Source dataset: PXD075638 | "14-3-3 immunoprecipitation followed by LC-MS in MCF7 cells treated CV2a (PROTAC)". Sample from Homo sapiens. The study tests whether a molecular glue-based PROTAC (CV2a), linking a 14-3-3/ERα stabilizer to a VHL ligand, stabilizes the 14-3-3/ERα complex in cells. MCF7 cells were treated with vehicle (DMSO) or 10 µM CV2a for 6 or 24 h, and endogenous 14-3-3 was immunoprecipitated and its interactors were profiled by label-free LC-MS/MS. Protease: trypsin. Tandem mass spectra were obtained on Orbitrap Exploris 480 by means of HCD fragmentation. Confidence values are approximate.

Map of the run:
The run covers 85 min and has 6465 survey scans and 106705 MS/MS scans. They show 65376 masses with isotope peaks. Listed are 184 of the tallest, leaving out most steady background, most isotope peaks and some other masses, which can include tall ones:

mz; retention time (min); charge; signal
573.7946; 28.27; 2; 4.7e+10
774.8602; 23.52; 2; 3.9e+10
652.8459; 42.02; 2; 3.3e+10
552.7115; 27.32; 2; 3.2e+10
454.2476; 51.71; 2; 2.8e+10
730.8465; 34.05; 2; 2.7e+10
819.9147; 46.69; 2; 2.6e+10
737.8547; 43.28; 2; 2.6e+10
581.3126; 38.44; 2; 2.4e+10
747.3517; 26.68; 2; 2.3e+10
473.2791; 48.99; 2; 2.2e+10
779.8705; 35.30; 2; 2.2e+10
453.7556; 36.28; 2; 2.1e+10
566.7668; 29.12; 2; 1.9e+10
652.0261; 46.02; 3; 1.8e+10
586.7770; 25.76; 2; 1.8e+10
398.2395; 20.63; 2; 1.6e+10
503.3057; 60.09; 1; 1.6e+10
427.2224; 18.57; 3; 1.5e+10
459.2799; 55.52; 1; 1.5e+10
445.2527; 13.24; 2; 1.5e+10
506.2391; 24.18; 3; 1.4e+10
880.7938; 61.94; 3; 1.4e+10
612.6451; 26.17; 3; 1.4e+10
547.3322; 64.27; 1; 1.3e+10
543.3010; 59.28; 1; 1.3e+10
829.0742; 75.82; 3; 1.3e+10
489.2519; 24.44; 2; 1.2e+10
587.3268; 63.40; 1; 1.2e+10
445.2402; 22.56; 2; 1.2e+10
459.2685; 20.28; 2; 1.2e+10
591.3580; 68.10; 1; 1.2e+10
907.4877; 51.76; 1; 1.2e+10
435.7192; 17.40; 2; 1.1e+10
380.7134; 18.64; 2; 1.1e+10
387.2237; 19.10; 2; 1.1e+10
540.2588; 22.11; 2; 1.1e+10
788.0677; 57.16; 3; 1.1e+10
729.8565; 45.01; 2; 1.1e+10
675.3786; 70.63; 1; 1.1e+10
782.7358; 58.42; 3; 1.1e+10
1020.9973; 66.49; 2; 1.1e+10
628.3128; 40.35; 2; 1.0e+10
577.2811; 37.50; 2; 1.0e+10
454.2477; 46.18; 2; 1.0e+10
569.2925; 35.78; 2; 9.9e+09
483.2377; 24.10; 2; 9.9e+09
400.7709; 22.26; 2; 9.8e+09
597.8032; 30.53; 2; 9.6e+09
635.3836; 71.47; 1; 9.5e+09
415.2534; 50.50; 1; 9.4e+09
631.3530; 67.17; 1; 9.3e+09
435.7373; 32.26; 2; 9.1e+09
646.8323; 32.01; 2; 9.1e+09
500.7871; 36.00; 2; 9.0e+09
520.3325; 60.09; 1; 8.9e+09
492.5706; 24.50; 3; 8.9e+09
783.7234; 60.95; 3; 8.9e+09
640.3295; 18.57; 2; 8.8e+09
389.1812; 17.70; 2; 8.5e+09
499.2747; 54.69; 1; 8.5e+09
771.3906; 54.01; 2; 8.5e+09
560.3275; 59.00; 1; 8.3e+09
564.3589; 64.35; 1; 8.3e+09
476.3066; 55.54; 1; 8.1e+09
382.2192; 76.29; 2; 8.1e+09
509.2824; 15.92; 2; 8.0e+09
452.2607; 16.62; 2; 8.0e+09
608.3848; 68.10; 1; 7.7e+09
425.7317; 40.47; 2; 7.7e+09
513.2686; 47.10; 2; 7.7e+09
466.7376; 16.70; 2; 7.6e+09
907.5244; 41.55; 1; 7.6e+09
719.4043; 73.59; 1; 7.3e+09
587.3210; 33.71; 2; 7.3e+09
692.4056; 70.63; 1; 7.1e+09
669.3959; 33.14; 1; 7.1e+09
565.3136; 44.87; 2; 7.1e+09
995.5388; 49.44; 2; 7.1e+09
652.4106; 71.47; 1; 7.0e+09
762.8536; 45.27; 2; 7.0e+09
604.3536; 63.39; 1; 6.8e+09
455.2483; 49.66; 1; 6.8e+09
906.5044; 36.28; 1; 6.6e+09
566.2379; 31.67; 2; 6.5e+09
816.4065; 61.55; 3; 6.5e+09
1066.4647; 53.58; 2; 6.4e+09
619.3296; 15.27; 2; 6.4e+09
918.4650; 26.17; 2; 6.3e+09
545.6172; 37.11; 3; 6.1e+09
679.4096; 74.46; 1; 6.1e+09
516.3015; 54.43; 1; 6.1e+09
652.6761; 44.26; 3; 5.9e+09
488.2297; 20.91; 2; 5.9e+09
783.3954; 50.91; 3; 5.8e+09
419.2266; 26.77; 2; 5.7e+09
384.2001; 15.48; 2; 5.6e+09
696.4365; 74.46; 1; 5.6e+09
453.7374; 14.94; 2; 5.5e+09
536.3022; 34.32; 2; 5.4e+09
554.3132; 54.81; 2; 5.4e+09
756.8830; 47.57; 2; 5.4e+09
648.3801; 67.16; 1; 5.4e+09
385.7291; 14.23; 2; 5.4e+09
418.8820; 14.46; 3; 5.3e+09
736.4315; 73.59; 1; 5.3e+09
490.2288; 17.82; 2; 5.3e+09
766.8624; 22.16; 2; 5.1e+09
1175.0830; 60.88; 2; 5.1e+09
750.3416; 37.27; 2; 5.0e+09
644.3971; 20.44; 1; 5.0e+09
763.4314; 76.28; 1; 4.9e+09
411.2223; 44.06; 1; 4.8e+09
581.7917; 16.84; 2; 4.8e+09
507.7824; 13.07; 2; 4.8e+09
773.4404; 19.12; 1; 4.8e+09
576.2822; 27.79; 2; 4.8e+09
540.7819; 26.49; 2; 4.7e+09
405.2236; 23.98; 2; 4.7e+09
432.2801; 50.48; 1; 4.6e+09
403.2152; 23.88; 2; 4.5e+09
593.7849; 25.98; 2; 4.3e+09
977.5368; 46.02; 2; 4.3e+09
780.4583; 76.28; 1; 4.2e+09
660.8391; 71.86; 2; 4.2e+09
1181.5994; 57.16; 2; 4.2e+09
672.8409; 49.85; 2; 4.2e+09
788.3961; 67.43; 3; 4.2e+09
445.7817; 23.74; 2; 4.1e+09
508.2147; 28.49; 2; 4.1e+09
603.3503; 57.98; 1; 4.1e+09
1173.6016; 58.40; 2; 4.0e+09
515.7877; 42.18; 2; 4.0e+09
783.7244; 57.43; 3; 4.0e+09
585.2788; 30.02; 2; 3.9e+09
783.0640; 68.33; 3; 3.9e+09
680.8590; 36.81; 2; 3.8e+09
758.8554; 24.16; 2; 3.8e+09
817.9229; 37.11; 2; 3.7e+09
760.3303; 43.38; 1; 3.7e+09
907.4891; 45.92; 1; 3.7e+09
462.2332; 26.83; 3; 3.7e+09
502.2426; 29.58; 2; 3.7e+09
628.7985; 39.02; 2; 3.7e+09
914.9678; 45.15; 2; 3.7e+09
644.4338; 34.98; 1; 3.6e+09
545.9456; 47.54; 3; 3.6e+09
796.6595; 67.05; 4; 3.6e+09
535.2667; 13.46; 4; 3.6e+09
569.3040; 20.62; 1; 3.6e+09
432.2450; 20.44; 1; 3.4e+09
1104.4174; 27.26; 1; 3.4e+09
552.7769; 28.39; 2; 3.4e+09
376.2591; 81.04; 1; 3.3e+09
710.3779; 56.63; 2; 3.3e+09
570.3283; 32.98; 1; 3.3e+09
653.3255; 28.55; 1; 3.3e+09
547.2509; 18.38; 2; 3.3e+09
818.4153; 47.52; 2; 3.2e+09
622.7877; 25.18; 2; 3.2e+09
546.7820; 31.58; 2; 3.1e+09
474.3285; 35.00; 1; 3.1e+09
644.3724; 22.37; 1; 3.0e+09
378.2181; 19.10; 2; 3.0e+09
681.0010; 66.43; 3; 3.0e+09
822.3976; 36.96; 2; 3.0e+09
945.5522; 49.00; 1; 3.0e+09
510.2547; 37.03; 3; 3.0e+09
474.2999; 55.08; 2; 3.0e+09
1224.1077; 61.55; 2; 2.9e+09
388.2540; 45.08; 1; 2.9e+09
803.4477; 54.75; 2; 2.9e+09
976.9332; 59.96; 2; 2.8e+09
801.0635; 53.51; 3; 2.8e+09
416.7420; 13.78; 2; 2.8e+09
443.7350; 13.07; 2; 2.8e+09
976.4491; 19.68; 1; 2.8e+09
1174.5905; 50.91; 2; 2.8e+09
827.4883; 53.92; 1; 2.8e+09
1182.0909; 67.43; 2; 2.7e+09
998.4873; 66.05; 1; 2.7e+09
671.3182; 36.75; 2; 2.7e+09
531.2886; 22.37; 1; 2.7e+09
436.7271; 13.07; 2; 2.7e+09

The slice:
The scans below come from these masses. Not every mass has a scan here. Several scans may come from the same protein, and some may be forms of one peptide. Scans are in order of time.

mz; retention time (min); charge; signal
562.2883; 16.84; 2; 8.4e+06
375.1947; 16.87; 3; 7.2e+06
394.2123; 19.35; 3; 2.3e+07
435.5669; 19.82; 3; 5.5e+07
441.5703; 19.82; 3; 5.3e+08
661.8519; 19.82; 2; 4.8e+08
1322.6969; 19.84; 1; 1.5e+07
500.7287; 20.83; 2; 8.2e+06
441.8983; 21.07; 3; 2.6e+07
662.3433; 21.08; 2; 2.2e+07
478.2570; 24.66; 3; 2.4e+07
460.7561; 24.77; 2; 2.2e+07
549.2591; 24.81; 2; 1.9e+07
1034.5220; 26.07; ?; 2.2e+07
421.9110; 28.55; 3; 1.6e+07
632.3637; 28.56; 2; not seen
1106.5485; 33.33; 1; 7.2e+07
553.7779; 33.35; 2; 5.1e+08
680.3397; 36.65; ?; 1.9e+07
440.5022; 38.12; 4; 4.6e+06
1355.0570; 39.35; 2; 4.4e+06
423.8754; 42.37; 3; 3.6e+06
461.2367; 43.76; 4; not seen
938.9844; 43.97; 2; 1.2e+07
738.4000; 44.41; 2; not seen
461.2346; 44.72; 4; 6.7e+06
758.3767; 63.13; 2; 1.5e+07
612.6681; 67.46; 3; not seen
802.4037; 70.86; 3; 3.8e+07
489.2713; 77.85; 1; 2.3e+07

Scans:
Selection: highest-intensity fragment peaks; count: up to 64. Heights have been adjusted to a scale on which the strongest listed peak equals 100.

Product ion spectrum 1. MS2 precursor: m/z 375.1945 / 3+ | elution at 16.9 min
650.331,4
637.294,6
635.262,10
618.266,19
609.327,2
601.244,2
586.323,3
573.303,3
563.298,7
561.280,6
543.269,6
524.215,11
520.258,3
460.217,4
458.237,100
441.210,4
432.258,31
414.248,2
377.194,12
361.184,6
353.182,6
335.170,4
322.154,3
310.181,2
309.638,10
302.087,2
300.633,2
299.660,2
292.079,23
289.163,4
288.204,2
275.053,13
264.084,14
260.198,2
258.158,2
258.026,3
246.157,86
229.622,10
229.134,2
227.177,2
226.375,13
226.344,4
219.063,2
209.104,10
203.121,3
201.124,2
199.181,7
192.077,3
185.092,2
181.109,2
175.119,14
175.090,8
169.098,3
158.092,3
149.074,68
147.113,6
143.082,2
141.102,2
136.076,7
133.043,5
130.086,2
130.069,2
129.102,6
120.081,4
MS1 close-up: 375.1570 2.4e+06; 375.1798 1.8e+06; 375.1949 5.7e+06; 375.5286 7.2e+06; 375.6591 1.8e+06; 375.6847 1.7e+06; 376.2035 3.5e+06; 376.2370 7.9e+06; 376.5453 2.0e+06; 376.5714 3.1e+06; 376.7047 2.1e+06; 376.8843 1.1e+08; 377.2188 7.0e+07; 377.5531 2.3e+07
Identified fragments: 175.12 (y1 +R); 288.20 (y2 +L); 432.26 (y4 +GS); 563.30 (y5 +M); 650.33 (y6 +S); 458.24 (y9^2 +PAP); 209.10 (b2 +AH); 377.19 (b4 +PA); 561.28 (b6 +PS); 158.09 (y1-NH3); 414.25 (y4-H2O); 543.27 (b6-H2O); 181.11 (a2); 353.18 (int PAPS)
Proposed sequence: AHPAPSMGSLR
Conf.: very high, 99%

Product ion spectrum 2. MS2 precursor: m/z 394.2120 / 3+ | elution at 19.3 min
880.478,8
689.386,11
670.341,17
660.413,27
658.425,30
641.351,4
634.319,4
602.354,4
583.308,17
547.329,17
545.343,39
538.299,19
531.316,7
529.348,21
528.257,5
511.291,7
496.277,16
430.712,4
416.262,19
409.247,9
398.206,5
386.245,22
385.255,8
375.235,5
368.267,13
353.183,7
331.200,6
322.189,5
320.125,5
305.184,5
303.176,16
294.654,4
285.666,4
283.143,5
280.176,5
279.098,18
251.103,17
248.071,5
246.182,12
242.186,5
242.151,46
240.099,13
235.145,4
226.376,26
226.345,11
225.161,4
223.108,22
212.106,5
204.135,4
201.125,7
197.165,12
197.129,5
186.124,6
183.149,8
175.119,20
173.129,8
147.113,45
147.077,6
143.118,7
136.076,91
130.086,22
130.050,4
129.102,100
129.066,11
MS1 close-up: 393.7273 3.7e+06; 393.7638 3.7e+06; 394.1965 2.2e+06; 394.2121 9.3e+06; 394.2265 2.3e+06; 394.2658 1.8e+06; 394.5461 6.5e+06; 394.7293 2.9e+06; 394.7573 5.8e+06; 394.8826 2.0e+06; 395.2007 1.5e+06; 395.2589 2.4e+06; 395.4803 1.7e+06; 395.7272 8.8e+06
Identified fragments: 147.11 (y1 +K); 246.18 (y2 +V); 409.25 (y3 +Y); 496.28 (y4 +S); 583.31 (y5 +S); 670.34 (y6 +S); 880.48 (y8 +PI); 398.21 (b4); 511.29 (b5 +I); 129.10 (y1-H2O); 130.09 (y1-NH3); 283.14 (b3-H2O); 136.08 (imm(Y))
Proposed sequence: N[+0.9840]GKPISSSYVK
Conf.: very high, 98%

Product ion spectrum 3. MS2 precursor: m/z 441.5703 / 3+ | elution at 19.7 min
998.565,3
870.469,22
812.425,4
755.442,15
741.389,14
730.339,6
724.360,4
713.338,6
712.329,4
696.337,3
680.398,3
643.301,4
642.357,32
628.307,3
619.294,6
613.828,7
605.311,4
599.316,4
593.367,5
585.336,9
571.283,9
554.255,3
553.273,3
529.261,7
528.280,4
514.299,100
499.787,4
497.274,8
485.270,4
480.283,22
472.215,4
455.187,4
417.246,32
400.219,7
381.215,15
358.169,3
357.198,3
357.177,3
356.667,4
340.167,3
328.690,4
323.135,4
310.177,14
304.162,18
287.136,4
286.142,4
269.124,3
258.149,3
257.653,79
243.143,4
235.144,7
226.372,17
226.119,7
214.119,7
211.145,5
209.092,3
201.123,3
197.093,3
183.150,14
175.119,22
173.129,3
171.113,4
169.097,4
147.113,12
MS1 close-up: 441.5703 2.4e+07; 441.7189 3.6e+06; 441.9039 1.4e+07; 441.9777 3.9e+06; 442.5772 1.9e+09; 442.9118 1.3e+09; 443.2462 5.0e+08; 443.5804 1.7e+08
Identified fragments: 147.11 (y1 +K); 310.18 (y2 +Y); 381.22 (y3 +A); 480.28 (y4 +V); 593.37 (y5 +L); 680.40 (y6 +S); 258.15 (b2 +KE); 400.22 (b4 +AA); 529.26 (b5 +E); 643.30 (b6 +N); 730.34 (b7 +S); 712.33 (b7-H2O); 356.67 (b7-H2O^2)
Proposed sequence: KEAAENSLVAYK
Conf.: very high, 99%

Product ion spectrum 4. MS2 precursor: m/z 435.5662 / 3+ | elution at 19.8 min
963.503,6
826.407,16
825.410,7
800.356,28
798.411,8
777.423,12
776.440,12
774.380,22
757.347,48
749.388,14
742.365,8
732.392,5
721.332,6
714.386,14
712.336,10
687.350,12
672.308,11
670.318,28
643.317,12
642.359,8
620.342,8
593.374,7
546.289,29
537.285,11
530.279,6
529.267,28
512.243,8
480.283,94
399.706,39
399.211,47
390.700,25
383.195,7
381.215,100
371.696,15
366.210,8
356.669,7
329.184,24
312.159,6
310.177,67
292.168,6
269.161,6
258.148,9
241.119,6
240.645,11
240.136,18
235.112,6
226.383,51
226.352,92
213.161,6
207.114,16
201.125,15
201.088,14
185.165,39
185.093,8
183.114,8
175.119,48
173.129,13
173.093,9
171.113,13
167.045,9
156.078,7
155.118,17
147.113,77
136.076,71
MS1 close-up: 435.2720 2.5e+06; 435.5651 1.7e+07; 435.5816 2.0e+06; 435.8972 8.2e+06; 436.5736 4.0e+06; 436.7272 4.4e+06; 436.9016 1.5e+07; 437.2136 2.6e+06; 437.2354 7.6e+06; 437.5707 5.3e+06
Against scan 3, the neutral mass is about 18.01 Da lighter. The peaks in common include scan 3's b2, b5, b6, y1, y2, y3, y4 and y5. Shifted by that mass: that scan's b7 to 712.34.
Identified fragments: 147.11 (y1 +K); 310.18 (y2 +Y); 381.22 (y3 +A); 480.28 (y4 +V); 240.65 (y4^2); 593.37 (y5 +L); 776.44 (y7 +NS[-18.0106]); 258.15 (b2 +KE); 329.18 (b3 +A); 529.27 (b5 +AE); 643.32 (b6 +N); 712.34 (b7 +S[-18.0106]); 356.67 (b7^2); 825.41 (b8 +L); 292.17 (y2-H2O); 240.14 (b2-H2O); 241.12 (b2-NH3); 312.16 (b3-NH3); 383.20 (b4-NH3); 512.24 (b5-NH3); 155.12 (int S[-18.0106]L-CO); 171.11 (int VA); 173.09 (int EA-CO); 183.11 (int S[-18.0106]L); 185.17 (int LV-CO); 201.09 (int EA); 213.16 (int LV); 136.08 (imm(Y))
Proposed sequence: KEAAENS[-18.0106]LVAYK
Conf.: high, 90%

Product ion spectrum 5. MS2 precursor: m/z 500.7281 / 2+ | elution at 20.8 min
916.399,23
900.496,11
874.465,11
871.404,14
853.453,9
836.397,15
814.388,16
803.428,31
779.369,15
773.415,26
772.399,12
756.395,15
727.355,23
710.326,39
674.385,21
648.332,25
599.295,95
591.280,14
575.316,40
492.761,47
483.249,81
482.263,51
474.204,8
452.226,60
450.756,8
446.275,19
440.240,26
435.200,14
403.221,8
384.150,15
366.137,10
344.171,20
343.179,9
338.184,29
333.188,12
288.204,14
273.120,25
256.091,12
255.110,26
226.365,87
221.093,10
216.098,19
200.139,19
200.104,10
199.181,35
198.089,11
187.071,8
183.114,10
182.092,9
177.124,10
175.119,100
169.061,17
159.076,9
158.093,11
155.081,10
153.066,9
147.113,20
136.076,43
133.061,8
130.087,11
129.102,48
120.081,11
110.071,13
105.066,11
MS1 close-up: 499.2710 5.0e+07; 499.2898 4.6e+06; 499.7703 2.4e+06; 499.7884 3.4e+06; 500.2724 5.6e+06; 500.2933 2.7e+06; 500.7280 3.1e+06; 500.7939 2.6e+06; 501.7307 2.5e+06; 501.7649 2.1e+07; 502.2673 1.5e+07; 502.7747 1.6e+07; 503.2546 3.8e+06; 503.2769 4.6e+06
Identified fragments: 175.12 (y1 +R); 338.18 (y2 +Y); 452.23 (y3 +N); 599.30 (y4 +F); 727.36 (y5 +Q); 814.39 (y6 +S); 871.40 (y7 +G); 187.07 (b2 +EG); 158.09 (y1-NH3); 435.20 (y3-NH3); 710.33 (y5-NH3); 169.06 (b2-H2O); 256.09 (b3-H2O); 384.15 (b4-H2O); 159.08 (a2); 255.11 (int GSQ-H2O); 273.12 (int GSQ); 120.08 (imm(F)); 136.08 (imm(Y))
Proposed sequence: EGSQFNYR
Conf.: very high, 99%

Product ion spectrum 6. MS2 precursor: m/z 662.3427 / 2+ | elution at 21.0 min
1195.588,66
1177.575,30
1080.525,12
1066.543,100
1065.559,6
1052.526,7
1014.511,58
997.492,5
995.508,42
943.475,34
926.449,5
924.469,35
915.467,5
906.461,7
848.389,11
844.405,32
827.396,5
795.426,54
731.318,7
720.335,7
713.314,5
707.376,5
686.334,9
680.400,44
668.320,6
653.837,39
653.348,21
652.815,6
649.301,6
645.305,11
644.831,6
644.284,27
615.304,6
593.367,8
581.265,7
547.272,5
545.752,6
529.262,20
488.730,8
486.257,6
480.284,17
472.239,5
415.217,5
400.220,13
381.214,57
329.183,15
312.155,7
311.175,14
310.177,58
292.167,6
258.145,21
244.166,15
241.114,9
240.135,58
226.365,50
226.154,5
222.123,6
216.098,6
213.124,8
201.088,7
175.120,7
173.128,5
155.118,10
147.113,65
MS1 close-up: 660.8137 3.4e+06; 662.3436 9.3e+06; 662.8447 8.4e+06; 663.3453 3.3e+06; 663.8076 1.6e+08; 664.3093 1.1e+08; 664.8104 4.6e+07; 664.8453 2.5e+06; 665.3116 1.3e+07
Against scan 3, this peptide measures about 0.98 Da heavier. The peaks in common include that scan's b4, b5, y1, y2, y3, y4, y5 and y6. Moved by the same mass: scan 3's b6 to 644.28, b7 to 731.32.
Identified fragments: 147.11 (y1 +K); 310.18 (y2 +Y); 381.21 (y3 +A); 480.28 (y4 +V); 593.37 (y5 +L); 680.40 (y6 +S); 795.43 (y7 +N[+0.9840]); 924.47 (y8 +E); 995.51 (y9 +A); 1066.54 (y10 +A); 1195.59 (y11 +E); 258.15 (b2 +KE); 329.18 (b3 +A); 400.22 (b4 +A); 529.26 (b5 +E); 644.28 (b6 +N[+0.9840]); 731.32 (b7 +S); 844.41 (b8 +L); 943.48 (b9 +V); 472.24 (b9^2); 1014.51 (b10 +A); 1177.58 (b11 +Y); 292.17 (y2-H2O); 906.46 (y8-H2O); 240.14 (b2-H2O); 311.18 (b3-H2O); 312.16 (b3-NH3); 713.31 (b7-H2O); 926.45 (b9-NH3); 997.49 (b10-NH3); 653.84 (parent-NH3^2); 201.09 (int EA); 415.22 (int N[+0.9840]SLV)
Proposed sequence: KEAAEN[+0.9840]SLVAYK
Conf.: very high, 99%

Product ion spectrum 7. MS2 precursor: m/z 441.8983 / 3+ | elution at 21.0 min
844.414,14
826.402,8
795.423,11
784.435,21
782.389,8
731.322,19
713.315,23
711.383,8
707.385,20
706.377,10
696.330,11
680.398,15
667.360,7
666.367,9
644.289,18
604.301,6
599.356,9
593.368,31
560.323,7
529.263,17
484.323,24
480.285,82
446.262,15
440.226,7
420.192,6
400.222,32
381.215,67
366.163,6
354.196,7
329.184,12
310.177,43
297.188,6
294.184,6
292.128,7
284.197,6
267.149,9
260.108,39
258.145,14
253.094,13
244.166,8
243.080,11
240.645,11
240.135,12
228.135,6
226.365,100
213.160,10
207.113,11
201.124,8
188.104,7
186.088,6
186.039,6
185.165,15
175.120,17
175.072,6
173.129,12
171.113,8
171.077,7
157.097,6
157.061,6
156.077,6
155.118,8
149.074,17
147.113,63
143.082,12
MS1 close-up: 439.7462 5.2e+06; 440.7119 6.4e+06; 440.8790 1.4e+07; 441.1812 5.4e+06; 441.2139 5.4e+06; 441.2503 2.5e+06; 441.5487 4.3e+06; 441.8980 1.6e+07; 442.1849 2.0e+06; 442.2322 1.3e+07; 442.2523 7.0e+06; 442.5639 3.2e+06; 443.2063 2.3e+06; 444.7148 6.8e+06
The same neutral mass as scan 6, in a different charge state and at about the same time. Shared peaks include scan 6's b8, y1, y2, y3, y4, y5, y6 and y7.
Identified fragments: 147.11 (y1 +K); 310.18 (y2 +Y); 381.22 (y3 +A); 480.29 (y4 +V); 240.65 (y4^2); 593.37 (y5 +L); 297.19 (y5^2); 680.40 (y6 +S); 795.42 (y7 +N[+0.9840]); 258.15 (b2 +KE); 329.18 (b3 +A); 400.22 (b4 +A); 529.26 (b5 +E); 644.29 (b6 +N[+0.9840]); 731.32 (b7 +S); 366.16 (b7^2); 844.41 (b8 +L); 240.14 (b2-H2O); 713.32 (b7-H2O); 826.40 (b8-H2O); 143.08 (int AA); 171.11 (int VA); 173.13 (int SL-CO); 185.17 (int LV-CO); 201.12 (int SL); 213.16 (int LV); 284.20 (int LVA)
Proposed sequence: KEAAEN[+0.9840]SLVAYK
Conf.: very high, 99%

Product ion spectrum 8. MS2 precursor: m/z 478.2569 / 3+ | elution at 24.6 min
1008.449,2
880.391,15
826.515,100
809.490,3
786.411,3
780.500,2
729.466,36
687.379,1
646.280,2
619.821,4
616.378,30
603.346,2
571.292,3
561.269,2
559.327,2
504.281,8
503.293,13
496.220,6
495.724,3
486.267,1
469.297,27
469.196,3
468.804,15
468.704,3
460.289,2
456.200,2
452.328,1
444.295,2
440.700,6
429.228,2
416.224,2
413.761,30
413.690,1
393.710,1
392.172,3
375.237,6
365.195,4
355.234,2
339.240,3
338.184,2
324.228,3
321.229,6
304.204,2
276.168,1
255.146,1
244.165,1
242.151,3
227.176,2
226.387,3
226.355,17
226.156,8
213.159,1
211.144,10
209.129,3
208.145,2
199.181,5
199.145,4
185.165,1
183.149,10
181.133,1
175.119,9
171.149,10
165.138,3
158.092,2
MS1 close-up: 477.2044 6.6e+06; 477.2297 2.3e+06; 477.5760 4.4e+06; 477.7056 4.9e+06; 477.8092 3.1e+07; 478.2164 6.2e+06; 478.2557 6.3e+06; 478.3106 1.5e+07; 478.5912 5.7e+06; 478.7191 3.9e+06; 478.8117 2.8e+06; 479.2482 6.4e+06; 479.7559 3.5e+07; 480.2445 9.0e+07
Identified fragments: 175.12 (y1 +R); 416.22 (y4 +GSP); 646.28 (y6 +DD); 392.17 (y7^2 +H); 880.39 (y8 +P); 440.70 (y8^2); 1008.45 (y9 +Q); 561.27 (y10^2 +I); 199.15 (b2 +VV); 158.09 (y1-NH3); 255.15 (y2-NH3); 495.72 (y9-H2O^2); 496.22 (y9-NH3^2); 181.13 (b2-H2O); 171.15 (a2)
Proposed sequence: VVIIQPHDDGSPR
Conf.: high, 90%

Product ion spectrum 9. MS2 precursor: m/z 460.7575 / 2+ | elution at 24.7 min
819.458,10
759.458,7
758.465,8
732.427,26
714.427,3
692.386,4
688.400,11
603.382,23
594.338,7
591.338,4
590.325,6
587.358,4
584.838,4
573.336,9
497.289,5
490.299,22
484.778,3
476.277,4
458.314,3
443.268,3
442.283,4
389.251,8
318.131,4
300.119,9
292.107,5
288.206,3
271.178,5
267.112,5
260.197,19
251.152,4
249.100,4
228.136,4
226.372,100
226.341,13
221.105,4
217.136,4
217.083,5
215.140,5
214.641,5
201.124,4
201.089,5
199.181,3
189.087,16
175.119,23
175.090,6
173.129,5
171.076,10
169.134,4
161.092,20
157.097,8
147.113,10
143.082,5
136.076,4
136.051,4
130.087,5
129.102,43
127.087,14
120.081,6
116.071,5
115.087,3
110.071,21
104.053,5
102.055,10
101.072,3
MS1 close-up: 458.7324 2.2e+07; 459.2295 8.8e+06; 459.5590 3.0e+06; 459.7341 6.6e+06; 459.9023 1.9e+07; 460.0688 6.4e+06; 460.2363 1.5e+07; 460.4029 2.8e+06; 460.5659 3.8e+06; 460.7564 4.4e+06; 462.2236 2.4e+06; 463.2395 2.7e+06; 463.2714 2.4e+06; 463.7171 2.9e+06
Identified fragments: 175.12 (y1 +R); 288.21 (y2 +L); 389.25 (y3 +T); 490.30 (y4 +T); 603.38 (y5 +L); 732.43 (y6 +E); 819.46 (y7 +S); 189.09 (b2 +TS); 318.13 (b3 +E); 271.18 (y2-NH3); 171.08 (b2-H2O); 300.12 (b3-H2O); 161.09 (a2); 102.06 (imm(E))
Proposed sequence: TSELTTLR
Conf.: very high, 99%

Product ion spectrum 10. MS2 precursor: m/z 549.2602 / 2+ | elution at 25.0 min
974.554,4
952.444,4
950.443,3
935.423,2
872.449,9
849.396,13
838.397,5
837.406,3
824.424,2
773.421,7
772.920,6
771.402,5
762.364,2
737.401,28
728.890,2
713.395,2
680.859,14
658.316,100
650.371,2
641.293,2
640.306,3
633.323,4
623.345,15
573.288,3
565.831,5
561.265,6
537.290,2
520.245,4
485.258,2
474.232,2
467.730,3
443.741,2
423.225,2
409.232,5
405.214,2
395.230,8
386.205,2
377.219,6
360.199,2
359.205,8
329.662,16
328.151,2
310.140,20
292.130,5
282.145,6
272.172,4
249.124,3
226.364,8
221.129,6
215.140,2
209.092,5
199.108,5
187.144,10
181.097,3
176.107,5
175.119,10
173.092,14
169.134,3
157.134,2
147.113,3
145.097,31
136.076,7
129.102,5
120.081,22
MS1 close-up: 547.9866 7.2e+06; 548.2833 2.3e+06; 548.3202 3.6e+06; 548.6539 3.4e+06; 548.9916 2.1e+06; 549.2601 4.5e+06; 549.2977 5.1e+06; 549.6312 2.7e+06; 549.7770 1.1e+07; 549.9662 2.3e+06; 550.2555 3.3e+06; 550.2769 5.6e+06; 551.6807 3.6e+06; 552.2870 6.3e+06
Identified fragments: 175.12 (y1 +R); 633.32 (y5); 762.36 (y6 +E); 849.40 (y7 +S); 950.44 (y8 +T); 249.12 (b2 +FT); 221.13 (a2); 120.08 (imm(F))
Proposed sequence: FTSELEESR
Conf.: high, 90%
Probable second peptide in the scan: EPTLPSDSPR, 2+, precursor 549.77. Ions: 272.17 (y2); 328.15 (b3); 359.21 (y3); 474.23 (y4); 561.27 (y5); 658.32 (y6); 771.40 (y7); 872.45 (y8)

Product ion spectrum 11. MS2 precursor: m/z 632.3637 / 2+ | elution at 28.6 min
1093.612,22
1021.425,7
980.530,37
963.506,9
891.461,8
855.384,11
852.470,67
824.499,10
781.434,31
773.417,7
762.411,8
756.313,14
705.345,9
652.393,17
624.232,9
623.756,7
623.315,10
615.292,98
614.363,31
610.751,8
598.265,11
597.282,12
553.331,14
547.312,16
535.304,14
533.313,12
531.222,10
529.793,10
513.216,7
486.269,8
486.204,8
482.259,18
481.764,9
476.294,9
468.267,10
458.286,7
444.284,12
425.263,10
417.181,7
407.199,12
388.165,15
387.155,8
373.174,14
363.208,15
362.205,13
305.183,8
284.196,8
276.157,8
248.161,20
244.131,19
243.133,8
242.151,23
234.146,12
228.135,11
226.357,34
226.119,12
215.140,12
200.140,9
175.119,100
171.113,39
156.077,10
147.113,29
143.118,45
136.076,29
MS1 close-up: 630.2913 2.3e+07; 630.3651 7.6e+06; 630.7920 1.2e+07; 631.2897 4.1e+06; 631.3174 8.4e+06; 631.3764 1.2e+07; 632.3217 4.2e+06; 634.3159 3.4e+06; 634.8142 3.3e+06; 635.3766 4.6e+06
Identified fragments: 175.12 (y1 +R); 425.26 (y3 +HL); 652.39 (y5 +VQ); 781.43 (y6 +E); 852.47 (y7 +A); 980.53 (y8 +Q); 1093.61 (y9 +L); 547.31 (y9^2); 171.11 (b2 +AV); 284.20 (b3 +L); 963.51 (y8-NH3); 481.76 (y8-H2O^2); 482.26 (y8-NH3^2); 143.12 (a2)
Proposed sequence: AVLQAEVQHLR
Conf.: very high, 99%

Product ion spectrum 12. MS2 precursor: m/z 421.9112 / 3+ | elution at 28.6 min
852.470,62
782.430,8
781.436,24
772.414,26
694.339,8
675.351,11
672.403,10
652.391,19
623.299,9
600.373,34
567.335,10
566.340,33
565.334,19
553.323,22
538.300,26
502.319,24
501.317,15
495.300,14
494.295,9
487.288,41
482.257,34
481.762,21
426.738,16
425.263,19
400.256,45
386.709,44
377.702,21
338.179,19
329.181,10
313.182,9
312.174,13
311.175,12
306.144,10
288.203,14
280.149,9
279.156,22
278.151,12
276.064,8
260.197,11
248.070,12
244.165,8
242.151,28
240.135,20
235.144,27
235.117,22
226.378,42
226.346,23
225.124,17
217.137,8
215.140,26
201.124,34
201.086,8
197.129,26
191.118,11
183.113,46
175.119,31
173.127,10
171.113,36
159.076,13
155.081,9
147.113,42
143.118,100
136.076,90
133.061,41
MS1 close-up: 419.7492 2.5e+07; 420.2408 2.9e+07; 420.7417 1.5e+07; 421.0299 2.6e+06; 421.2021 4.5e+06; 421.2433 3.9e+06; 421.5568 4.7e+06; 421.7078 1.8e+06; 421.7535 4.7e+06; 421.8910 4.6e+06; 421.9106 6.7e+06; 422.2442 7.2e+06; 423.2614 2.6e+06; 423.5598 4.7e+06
Same neutral mass as scan 11, in a different charge state and at about the same time. Shared peaks include that scan's b2, y1, y3, y5, y6 and y7.
Identified fragments: 175.12 (y1 +R); 288.20 (y2 +L); 425.26 (y3 +H); 553.32 (y4 +Q); 652.39 (y5 +V); 781.44 (y6 +E); 852.47 (y7 +A); 426.74 (y7^2); 171.11 (b2 +AV); 481.76 (y8-H2O^2); 482.26 (y8-NH3^2); 538.30 (y9-H2O^2); 143.12 (a2)
Proposed sequence: AVLQAEVQHLR
Conf.: very high, 99%

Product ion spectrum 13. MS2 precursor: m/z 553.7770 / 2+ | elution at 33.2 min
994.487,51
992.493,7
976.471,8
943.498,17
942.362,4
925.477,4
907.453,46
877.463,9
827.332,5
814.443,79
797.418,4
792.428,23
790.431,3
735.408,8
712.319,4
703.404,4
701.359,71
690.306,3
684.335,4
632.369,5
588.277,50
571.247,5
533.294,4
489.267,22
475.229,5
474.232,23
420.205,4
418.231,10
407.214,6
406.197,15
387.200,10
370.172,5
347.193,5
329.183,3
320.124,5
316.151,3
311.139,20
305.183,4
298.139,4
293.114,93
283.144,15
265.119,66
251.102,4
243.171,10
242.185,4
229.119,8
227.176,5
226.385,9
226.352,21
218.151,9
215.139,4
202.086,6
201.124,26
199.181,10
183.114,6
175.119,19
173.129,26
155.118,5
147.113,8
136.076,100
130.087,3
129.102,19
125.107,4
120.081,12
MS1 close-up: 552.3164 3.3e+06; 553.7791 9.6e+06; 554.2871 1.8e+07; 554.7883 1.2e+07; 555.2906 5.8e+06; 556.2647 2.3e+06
Identified fragments: 175.12 (y1 +R); 387.20 (y3 +PD); 474.23 (y4 +S); 588.28 (y5 +N); 701.36 (y6 +L); 814.44 (y7 +I); 293.11 (b2 +YE); 406.20 (b3 +I); 370.17 (y3-NH3); 571.25 (y5-NH3); 684.34 (y6-NH3); 797.42 (y7-NH3); 925.48 (y8-H2O); 265.12 (a2); 199.18 (int IL-CO); 227.18 (int IL); 136.08 (imm(Y))
Proposed sequence: YEILNSPDR
Conf.: very high, 99%

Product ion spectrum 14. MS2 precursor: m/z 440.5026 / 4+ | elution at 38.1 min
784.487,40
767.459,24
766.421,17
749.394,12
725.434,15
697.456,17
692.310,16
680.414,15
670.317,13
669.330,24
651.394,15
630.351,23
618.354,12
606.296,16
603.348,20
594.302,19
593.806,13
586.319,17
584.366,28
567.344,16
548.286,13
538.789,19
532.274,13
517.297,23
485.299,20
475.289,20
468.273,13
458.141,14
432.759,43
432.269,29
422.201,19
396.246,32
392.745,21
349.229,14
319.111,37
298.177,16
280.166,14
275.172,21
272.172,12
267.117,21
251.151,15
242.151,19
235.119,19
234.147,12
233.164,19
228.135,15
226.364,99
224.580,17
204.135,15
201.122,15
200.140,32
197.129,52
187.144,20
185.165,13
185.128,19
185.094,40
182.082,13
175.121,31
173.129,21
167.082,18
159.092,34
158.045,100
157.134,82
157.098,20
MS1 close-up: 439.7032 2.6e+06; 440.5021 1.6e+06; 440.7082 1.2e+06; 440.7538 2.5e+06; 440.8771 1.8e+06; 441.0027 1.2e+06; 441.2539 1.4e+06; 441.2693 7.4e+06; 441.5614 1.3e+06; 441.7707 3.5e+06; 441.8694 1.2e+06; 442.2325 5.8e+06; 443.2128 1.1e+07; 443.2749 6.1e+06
Identified fragments: 275.17 (y3 +GAK); 532.27 (y5 +QE); 669.33 (y6 +H); 630.35 (y11^2); 185.13 (b2 +AI); 432.76 (b8^2); 200.14 (y2-H2O); 201.12 (y2-NH3); 157.13 (a2)
Proposed sequence: AITTLHNLLLHQEGAK
Conf.: low, 55%

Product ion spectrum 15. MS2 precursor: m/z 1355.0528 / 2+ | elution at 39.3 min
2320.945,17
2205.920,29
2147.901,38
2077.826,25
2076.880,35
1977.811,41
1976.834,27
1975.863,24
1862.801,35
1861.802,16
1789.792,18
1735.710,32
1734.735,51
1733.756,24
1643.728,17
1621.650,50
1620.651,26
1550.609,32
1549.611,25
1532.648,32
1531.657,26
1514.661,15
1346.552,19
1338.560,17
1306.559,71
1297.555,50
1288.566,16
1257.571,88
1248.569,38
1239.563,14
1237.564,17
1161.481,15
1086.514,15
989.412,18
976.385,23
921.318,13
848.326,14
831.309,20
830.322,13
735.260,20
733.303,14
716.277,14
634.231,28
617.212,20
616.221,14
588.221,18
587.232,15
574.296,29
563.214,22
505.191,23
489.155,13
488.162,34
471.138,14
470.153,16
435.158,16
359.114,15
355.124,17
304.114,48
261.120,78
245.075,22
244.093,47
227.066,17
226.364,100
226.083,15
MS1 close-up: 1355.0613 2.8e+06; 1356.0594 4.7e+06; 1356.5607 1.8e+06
Identified fragments: 261.12 (y2 +NQ); 505.19 (y4 +DE); 634.23 (y5 +E); 733.30 (y6 +V); 848.33 (y7 +D); 976.39 (y8 +Q); 304.11 (b3 +TSD); 435.16 (b4 +M); 563.21 (b5 +Q); 735.26 (b7 +GD); 921.32 (b9 +GE); 1549.61 (b14); 1620.65 (b15 +A); 1733.76 (b16 +L); 1861.80 (b17 +Q); 1976.83 (b18 +D); 244.09 (y2-NH3); 488.16 (y4-NH3); 616.22 (y5-H2O); 617.21 (y5-NH3); 716.28 (y6-NH3); 830.32 (y7-H2O); 831.31 (y7-NH3); 1514.66 (y13-NH3); 1346.55 (parent-NH3^2); 1550.61 (b14 iso1); 1621.65 (b15 iso1); 1862.80 (b17 iso1)
Proposed sequence: TSDMQGDGEEQNKEALQDVEDENQ
Conf.: very high, 99%

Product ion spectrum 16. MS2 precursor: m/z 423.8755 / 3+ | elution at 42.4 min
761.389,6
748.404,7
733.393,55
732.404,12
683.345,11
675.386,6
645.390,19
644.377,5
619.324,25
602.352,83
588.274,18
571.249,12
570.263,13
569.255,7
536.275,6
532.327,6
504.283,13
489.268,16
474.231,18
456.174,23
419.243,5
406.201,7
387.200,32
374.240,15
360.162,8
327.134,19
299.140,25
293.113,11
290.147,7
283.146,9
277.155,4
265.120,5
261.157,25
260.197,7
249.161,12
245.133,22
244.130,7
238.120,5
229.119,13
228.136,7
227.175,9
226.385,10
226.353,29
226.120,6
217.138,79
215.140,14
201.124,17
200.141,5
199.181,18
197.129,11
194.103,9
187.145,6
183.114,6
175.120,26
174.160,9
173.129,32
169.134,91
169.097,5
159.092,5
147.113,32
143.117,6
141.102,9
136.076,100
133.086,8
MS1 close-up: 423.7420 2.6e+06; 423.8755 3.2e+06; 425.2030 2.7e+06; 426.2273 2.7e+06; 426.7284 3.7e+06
Against scan 13, the neutral mass is about 163.07 Da heavier. The peaks in common include scan 13's y1, y3, y4 and y5. Moved by the same mass: scan 13's b2 to 456.17 (b3 here), b3 to 569.26 (b4 here).
Identified fragments: 175.12 (y1 +R); 290.15 (y2 +D); 387.20 (y3 +P); 194.10 (y3^2); 474.23 (y4 +S); 588.27 (y5 +N); 327.13 (b2 +YY); 456.17 (b3 +E); 569.26 (b4 +I); 570.26 (y5-H2O); 571.25 (y5-NH3); 683.35 (y6-H2O); 299.14 (a2); 406.20 (int YEI); 136.08 (imm(Y))
Proposed sequence: YYEILNSPDR
Conf.: very high, 99%

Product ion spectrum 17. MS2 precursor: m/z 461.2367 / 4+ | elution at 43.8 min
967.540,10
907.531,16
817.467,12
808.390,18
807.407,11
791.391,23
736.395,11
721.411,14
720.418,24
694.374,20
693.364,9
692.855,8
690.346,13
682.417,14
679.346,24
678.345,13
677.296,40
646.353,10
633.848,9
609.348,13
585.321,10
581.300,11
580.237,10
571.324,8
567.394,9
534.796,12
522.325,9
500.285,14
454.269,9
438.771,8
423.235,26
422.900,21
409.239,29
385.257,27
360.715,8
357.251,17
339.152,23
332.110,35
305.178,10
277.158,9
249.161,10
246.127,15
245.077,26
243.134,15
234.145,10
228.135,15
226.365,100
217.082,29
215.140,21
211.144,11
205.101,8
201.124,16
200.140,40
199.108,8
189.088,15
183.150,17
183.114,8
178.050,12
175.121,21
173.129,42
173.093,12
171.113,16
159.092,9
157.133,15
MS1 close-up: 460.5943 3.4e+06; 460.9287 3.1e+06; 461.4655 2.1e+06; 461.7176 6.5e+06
Identified fragments: 175.12 (y1 +R); 385.26 (y3 +PI); 522.33 (y4 +H); 720.42 (y6 +PT); 360.72 (y6^2); 817.47 (y7 +P); 409.24 (y7^2); 692.86 (y12^2)
Proposed sequence: AASDIAMTELPPTHPIR plus a sodium ion in place of a proton (+21.982 Da), site not determined
Conf.: low, 40%

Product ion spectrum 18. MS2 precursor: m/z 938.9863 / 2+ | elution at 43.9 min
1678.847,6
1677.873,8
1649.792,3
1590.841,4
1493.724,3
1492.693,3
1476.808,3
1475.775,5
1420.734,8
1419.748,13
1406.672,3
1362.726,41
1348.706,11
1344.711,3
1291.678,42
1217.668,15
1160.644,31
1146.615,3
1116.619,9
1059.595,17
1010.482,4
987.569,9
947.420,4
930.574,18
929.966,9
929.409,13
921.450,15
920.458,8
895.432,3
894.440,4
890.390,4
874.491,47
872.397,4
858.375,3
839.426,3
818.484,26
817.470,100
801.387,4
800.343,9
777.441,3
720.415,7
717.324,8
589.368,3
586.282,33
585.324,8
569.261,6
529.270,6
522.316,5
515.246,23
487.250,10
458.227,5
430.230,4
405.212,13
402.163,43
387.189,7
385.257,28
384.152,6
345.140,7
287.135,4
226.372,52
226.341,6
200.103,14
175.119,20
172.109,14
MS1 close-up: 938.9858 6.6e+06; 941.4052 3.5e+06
Identified fragments: 175.12 (y1 +R); 385.26 (y3 +PI); 522.32 (y4 +H); 720.42 (y6 +PT); 817.47 (y7 +P); 1059.60 (y9 +EL); 1160.64 (y10 +T); 1291.68 (y11 +M); 1362.73 (y12 +A); 1590.84 (y14 +DI); 1677.87 (y15 +S); 200.10 (b2 +[+57.0215]-AA); 287.14 (b3 +S); 402.16 (b4 +D); 515.25 (b5 +I); 586.28 (b6 +A); 717.32 (b7 +M); 947.42 (b9 +TE); 1344.71 (y12-H2O); 384.15 (b4-H2O); 929.41 (b9-H2O); 172.11 (a2); 487.25 (a5); 387.19 (int ASDI)
Proposed sequence: [+57.0215]-AASDIAMTELPPTHPIR
Conf.: moderate, 65%

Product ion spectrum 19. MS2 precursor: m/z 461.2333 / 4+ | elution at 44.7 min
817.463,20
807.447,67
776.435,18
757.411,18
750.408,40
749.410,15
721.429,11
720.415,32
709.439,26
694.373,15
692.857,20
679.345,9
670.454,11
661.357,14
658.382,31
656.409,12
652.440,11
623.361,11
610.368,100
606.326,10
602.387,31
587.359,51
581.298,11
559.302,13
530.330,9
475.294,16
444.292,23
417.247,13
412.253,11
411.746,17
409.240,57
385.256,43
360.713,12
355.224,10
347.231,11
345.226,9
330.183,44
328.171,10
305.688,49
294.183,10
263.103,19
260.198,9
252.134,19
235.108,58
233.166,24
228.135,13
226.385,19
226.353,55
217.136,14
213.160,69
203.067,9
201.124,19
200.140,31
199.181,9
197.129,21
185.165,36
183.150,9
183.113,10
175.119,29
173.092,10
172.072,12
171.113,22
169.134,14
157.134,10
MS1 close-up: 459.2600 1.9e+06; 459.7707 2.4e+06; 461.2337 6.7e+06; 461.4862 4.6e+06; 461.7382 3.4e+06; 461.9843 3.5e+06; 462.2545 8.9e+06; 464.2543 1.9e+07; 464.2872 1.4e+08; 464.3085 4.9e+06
Identified fragments: 175.12 (y1 +R); 385.26 (y3 +PI); 623.36 (y5 +TH); 720.42 (y6 +P); 360.71 (y6^2); 817.46 (y7 +P); 409.24 (y7^2); 692.86 (y12^2); 749.41 (y13^2 +I); 606.33 (y5-NH3)
Proposed sequence: AASDIAMTELPPTHPIR and a sodium ion in place of a proton (+21.982 Da), position not fixed by the fragments
Conf.: low, 40%

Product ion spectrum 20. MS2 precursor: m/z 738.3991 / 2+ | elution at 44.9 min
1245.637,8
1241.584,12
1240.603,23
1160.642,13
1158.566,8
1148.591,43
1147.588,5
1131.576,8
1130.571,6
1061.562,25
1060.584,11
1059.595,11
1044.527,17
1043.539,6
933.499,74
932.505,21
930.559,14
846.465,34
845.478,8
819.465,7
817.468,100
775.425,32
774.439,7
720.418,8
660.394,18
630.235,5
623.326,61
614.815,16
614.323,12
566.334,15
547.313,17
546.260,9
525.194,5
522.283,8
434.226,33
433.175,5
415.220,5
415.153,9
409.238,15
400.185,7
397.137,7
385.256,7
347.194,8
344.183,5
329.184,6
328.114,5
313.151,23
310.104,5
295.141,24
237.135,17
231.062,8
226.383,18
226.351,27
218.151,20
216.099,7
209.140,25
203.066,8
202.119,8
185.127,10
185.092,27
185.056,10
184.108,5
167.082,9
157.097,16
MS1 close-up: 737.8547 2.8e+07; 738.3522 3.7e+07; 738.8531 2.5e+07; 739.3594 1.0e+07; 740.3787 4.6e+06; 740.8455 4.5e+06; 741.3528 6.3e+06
Identified fragments: 385.26 (y3 +PIR); 720.42 (y6 +PTH); 817.47 (y7 +P); 409.24 (y7^2); 930.56 (y8 +L); 1059.60 (y9 +E); 1160.64 (y10 +T); 185.13 (b2 +IA); 546.26 (b5 +MTE)
Proposed sequence: IAMTELPPTHPIR
Conf.: high, 90%

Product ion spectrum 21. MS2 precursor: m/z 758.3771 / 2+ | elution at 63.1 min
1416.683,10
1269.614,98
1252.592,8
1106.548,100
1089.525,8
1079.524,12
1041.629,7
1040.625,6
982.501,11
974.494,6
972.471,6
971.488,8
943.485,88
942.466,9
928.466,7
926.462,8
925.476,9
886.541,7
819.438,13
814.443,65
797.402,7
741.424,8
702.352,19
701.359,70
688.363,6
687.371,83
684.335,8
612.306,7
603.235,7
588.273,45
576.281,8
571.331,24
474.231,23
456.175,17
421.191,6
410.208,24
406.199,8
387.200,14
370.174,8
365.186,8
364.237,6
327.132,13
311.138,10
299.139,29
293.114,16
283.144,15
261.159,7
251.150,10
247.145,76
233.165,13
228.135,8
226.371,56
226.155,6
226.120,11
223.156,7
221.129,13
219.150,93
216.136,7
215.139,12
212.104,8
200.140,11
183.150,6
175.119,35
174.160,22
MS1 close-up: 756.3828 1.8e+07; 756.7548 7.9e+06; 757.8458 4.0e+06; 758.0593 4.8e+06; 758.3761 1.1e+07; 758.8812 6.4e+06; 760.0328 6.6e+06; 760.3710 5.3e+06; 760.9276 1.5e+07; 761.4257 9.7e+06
Compared with scan 16, the neutral mass is about 246.13 Da heavier. Recurring here: scan 16's y1, y3, y4 and y5.
Identified fragments: 175.12 (y1 +R); 387.20 (y3 +PD); 474.23 (y4 +S); 588.27 (y5 +N); 701.36 (y6 +L); 814.44 (y7 +I); 943.49 (y8 +E); 1106.55 (y9 +Y); 1269.61 (y10 +Y); 1416.68 (y11 +F); 247.15 (b2 +VF); 410.21 (b3 +Y); 370.17 (y3-NH3); 684.34 (y6-NH3); 925.48 (y8-H2O); 926.46 (y8-NH3); 1089.53 (y9-NH3); 1252.59 (y10-NH3); 219.15 (a2); 200.14 (int LN-CO); 228.14 (int LN); 283.14 (int FY-CO); 293.11 (int YE); 299.14 (int YY-CO); 311.14 (int FY); 327.13 (int YY); 406.20 (int YEI); 456.18 (int YYE)
Proposed sequence: VFYYEILNSPDR
Conf.: very high, 99%

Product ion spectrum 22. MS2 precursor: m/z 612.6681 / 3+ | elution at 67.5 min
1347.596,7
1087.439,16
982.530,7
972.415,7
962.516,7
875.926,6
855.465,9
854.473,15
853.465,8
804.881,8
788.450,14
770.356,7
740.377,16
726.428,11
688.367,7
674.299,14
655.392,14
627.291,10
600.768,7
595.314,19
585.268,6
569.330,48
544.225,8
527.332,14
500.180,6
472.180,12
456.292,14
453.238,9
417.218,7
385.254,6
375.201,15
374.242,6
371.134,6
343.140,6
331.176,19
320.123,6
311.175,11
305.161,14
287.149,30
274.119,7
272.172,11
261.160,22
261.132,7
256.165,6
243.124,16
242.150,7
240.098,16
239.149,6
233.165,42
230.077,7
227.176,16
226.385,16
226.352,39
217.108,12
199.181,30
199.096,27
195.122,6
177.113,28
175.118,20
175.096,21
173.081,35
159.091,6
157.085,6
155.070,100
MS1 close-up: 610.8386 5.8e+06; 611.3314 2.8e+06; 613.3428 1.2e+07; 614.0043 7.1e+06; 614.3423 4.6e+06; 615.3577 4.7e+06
Identified fragments: 175.12 (y1 +R); 272.17 (y2 +P); 385.25 (y3 +I); 456.29 (y4 +A); 527.33 (y5 +A); 655.39 (y6 +Q); 726.43 (y7 +A); 854.47 (y8 +Q); 982.53 (y9 +Q); 627.29 (b5); 740.38 (b6 +L); 853.47 (b7 +L)
Proposed sequence: LPC[+57.0215]QQLLQQAQAAIPR at M+1
Conf.: high, 85%
Runners-up: LPC[+57.0215]QQLLQQ[+0.9840]AQAAIPR (very low, 5%); LPC[+57.0215]QQLLQ[+0.9840]QAQAAIPR (very low, 5%)

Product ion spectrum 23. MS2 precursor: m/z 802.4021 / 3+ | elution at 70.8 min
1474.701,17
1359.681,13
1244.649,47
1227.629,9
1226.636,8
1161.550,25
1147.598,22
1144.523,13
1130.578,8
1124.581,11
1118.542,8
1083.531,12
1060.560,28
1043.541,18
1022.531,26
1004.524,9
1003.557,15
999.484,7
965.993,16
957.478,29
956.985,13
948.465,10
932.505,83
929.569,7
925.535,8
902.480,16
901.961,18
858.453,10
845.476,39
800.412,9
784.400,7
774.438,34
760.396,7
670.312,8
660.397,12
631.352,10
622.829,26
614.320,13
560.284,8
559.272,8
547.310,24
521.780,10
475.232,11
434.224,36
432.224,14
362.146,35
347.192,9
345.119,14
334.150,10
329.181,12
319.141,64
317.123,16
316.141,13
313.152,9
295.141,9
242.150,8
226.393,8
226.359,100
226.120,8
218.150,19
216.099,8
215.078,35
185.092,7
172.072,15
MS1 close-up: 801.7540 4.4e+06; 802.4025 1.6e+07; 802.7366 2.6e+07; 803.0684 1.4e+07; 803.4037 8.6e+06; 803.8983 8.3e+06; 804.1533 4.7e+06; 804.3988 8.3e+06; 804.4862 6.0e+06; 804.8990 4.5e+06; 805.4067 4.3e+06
Identified fragments: no ion series assigned
Proposed sequence: none found

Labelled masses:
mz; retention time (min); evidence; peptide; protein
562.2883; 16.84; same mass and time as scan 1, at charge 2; AHPAPSMGSLR; SIPA1L2
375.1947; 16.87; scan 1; AHPAPSMGSLR; SIPA1L2
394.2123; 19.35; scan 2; N[+0.9840]GKPISSSYVK; PFKL
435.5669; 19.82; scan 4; KEAAENS[-18.0106]LVAYK; YWHAE
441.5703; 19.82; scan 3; KEAAENSLVAYK; YWHAE
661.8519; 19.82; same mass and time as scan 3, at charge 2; KEAAENSLVAYK; YWHAE
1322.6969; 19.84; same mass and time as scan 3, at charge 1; KEAAENSLVAYK; YWHAE
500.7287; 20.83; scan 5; EGSQFNYR; SIPA1L2
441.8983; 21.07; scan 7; KEAAEN[+0.9840]SLVAYK; YWHAE
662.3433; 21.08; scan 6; KEAAEN[+0.9840]SLVAYK; YWHAE
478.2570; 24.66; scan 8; VVIIQPHDDGSPR; SIPA1L2
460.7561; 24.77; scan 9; TSELTTLR; SIPA1L2
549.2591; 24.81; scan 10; FTSELEESR; SIPA1L2
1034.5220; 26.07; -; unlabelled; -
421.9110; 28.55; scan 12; AVLQAEVQHLR; SIPA1L2
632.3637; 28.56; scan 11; AVLQAEVQHLR; SIPA1L2
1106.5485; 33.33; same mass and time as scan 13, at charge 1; YEILNSPDR; YWHAE
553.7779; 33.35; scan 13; YEILNSPDR; YWHAE
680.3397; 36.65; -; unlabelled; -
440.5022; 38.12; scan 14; AITTLHNLLLHQEGAK (uncertain); CTNNB1, if the peptide is right
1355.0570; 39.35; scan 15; TSDMQGDGEEQNKEALQDVEDENQ; YWHAE
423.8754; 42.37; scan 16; YYEILNSPDR; YWHAE
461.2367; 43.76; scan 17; AASDIAMTELPPTHPIR, carrying a sodium ion in place of a proton (+21.982 Da) at an undetermined site (only a guess); YWHAE, if the peptide is right
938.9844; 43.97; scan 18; [+57.0215]-AASDIAMTELPPTHPIR (uncertain); YWHAE, if the peptide is right
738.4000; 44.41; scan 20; IAMTELPPTHPIR; YWHAE
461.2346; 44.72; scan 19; AASDIAMTELPPTHPIR plus a sodium ion in place of a proton (+21.982 Da), site not determined (only a guess); YWHAE, if the peptide is right
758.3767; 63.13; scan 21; VFYYEILNSPDR; YWHAE
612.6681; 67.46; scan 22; LPC[+57.0215]QQLLQQAQAAIPR at M+1; SIPA1L2
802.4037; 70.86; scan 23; unlabelled; -
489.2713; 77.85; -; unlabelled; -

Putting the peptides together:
- Scans 1, 5, 8, 9, 10, 11, 12 and 22: 7 peptides of Signal-induced proliferation-associated 1-like protein 2 (SIPA1L2, Q9P2F8). These scans cover residues 307-315, 525-532, 537-544, 1019-1031, 1090-1105, 1533-1543 and 1680-1690 of its 1722 residues.
- Scans 3, 4, 6, 7, 13, 15, 16, 20 and 21: 6 peptides of 14-3-3 protein epsilon (YWHAE, P62258). These scans cover residues 142-153, 158-170, 179-190 and 232-255 of its 255 residues. Scans 17, 18 and 19 may belong here too.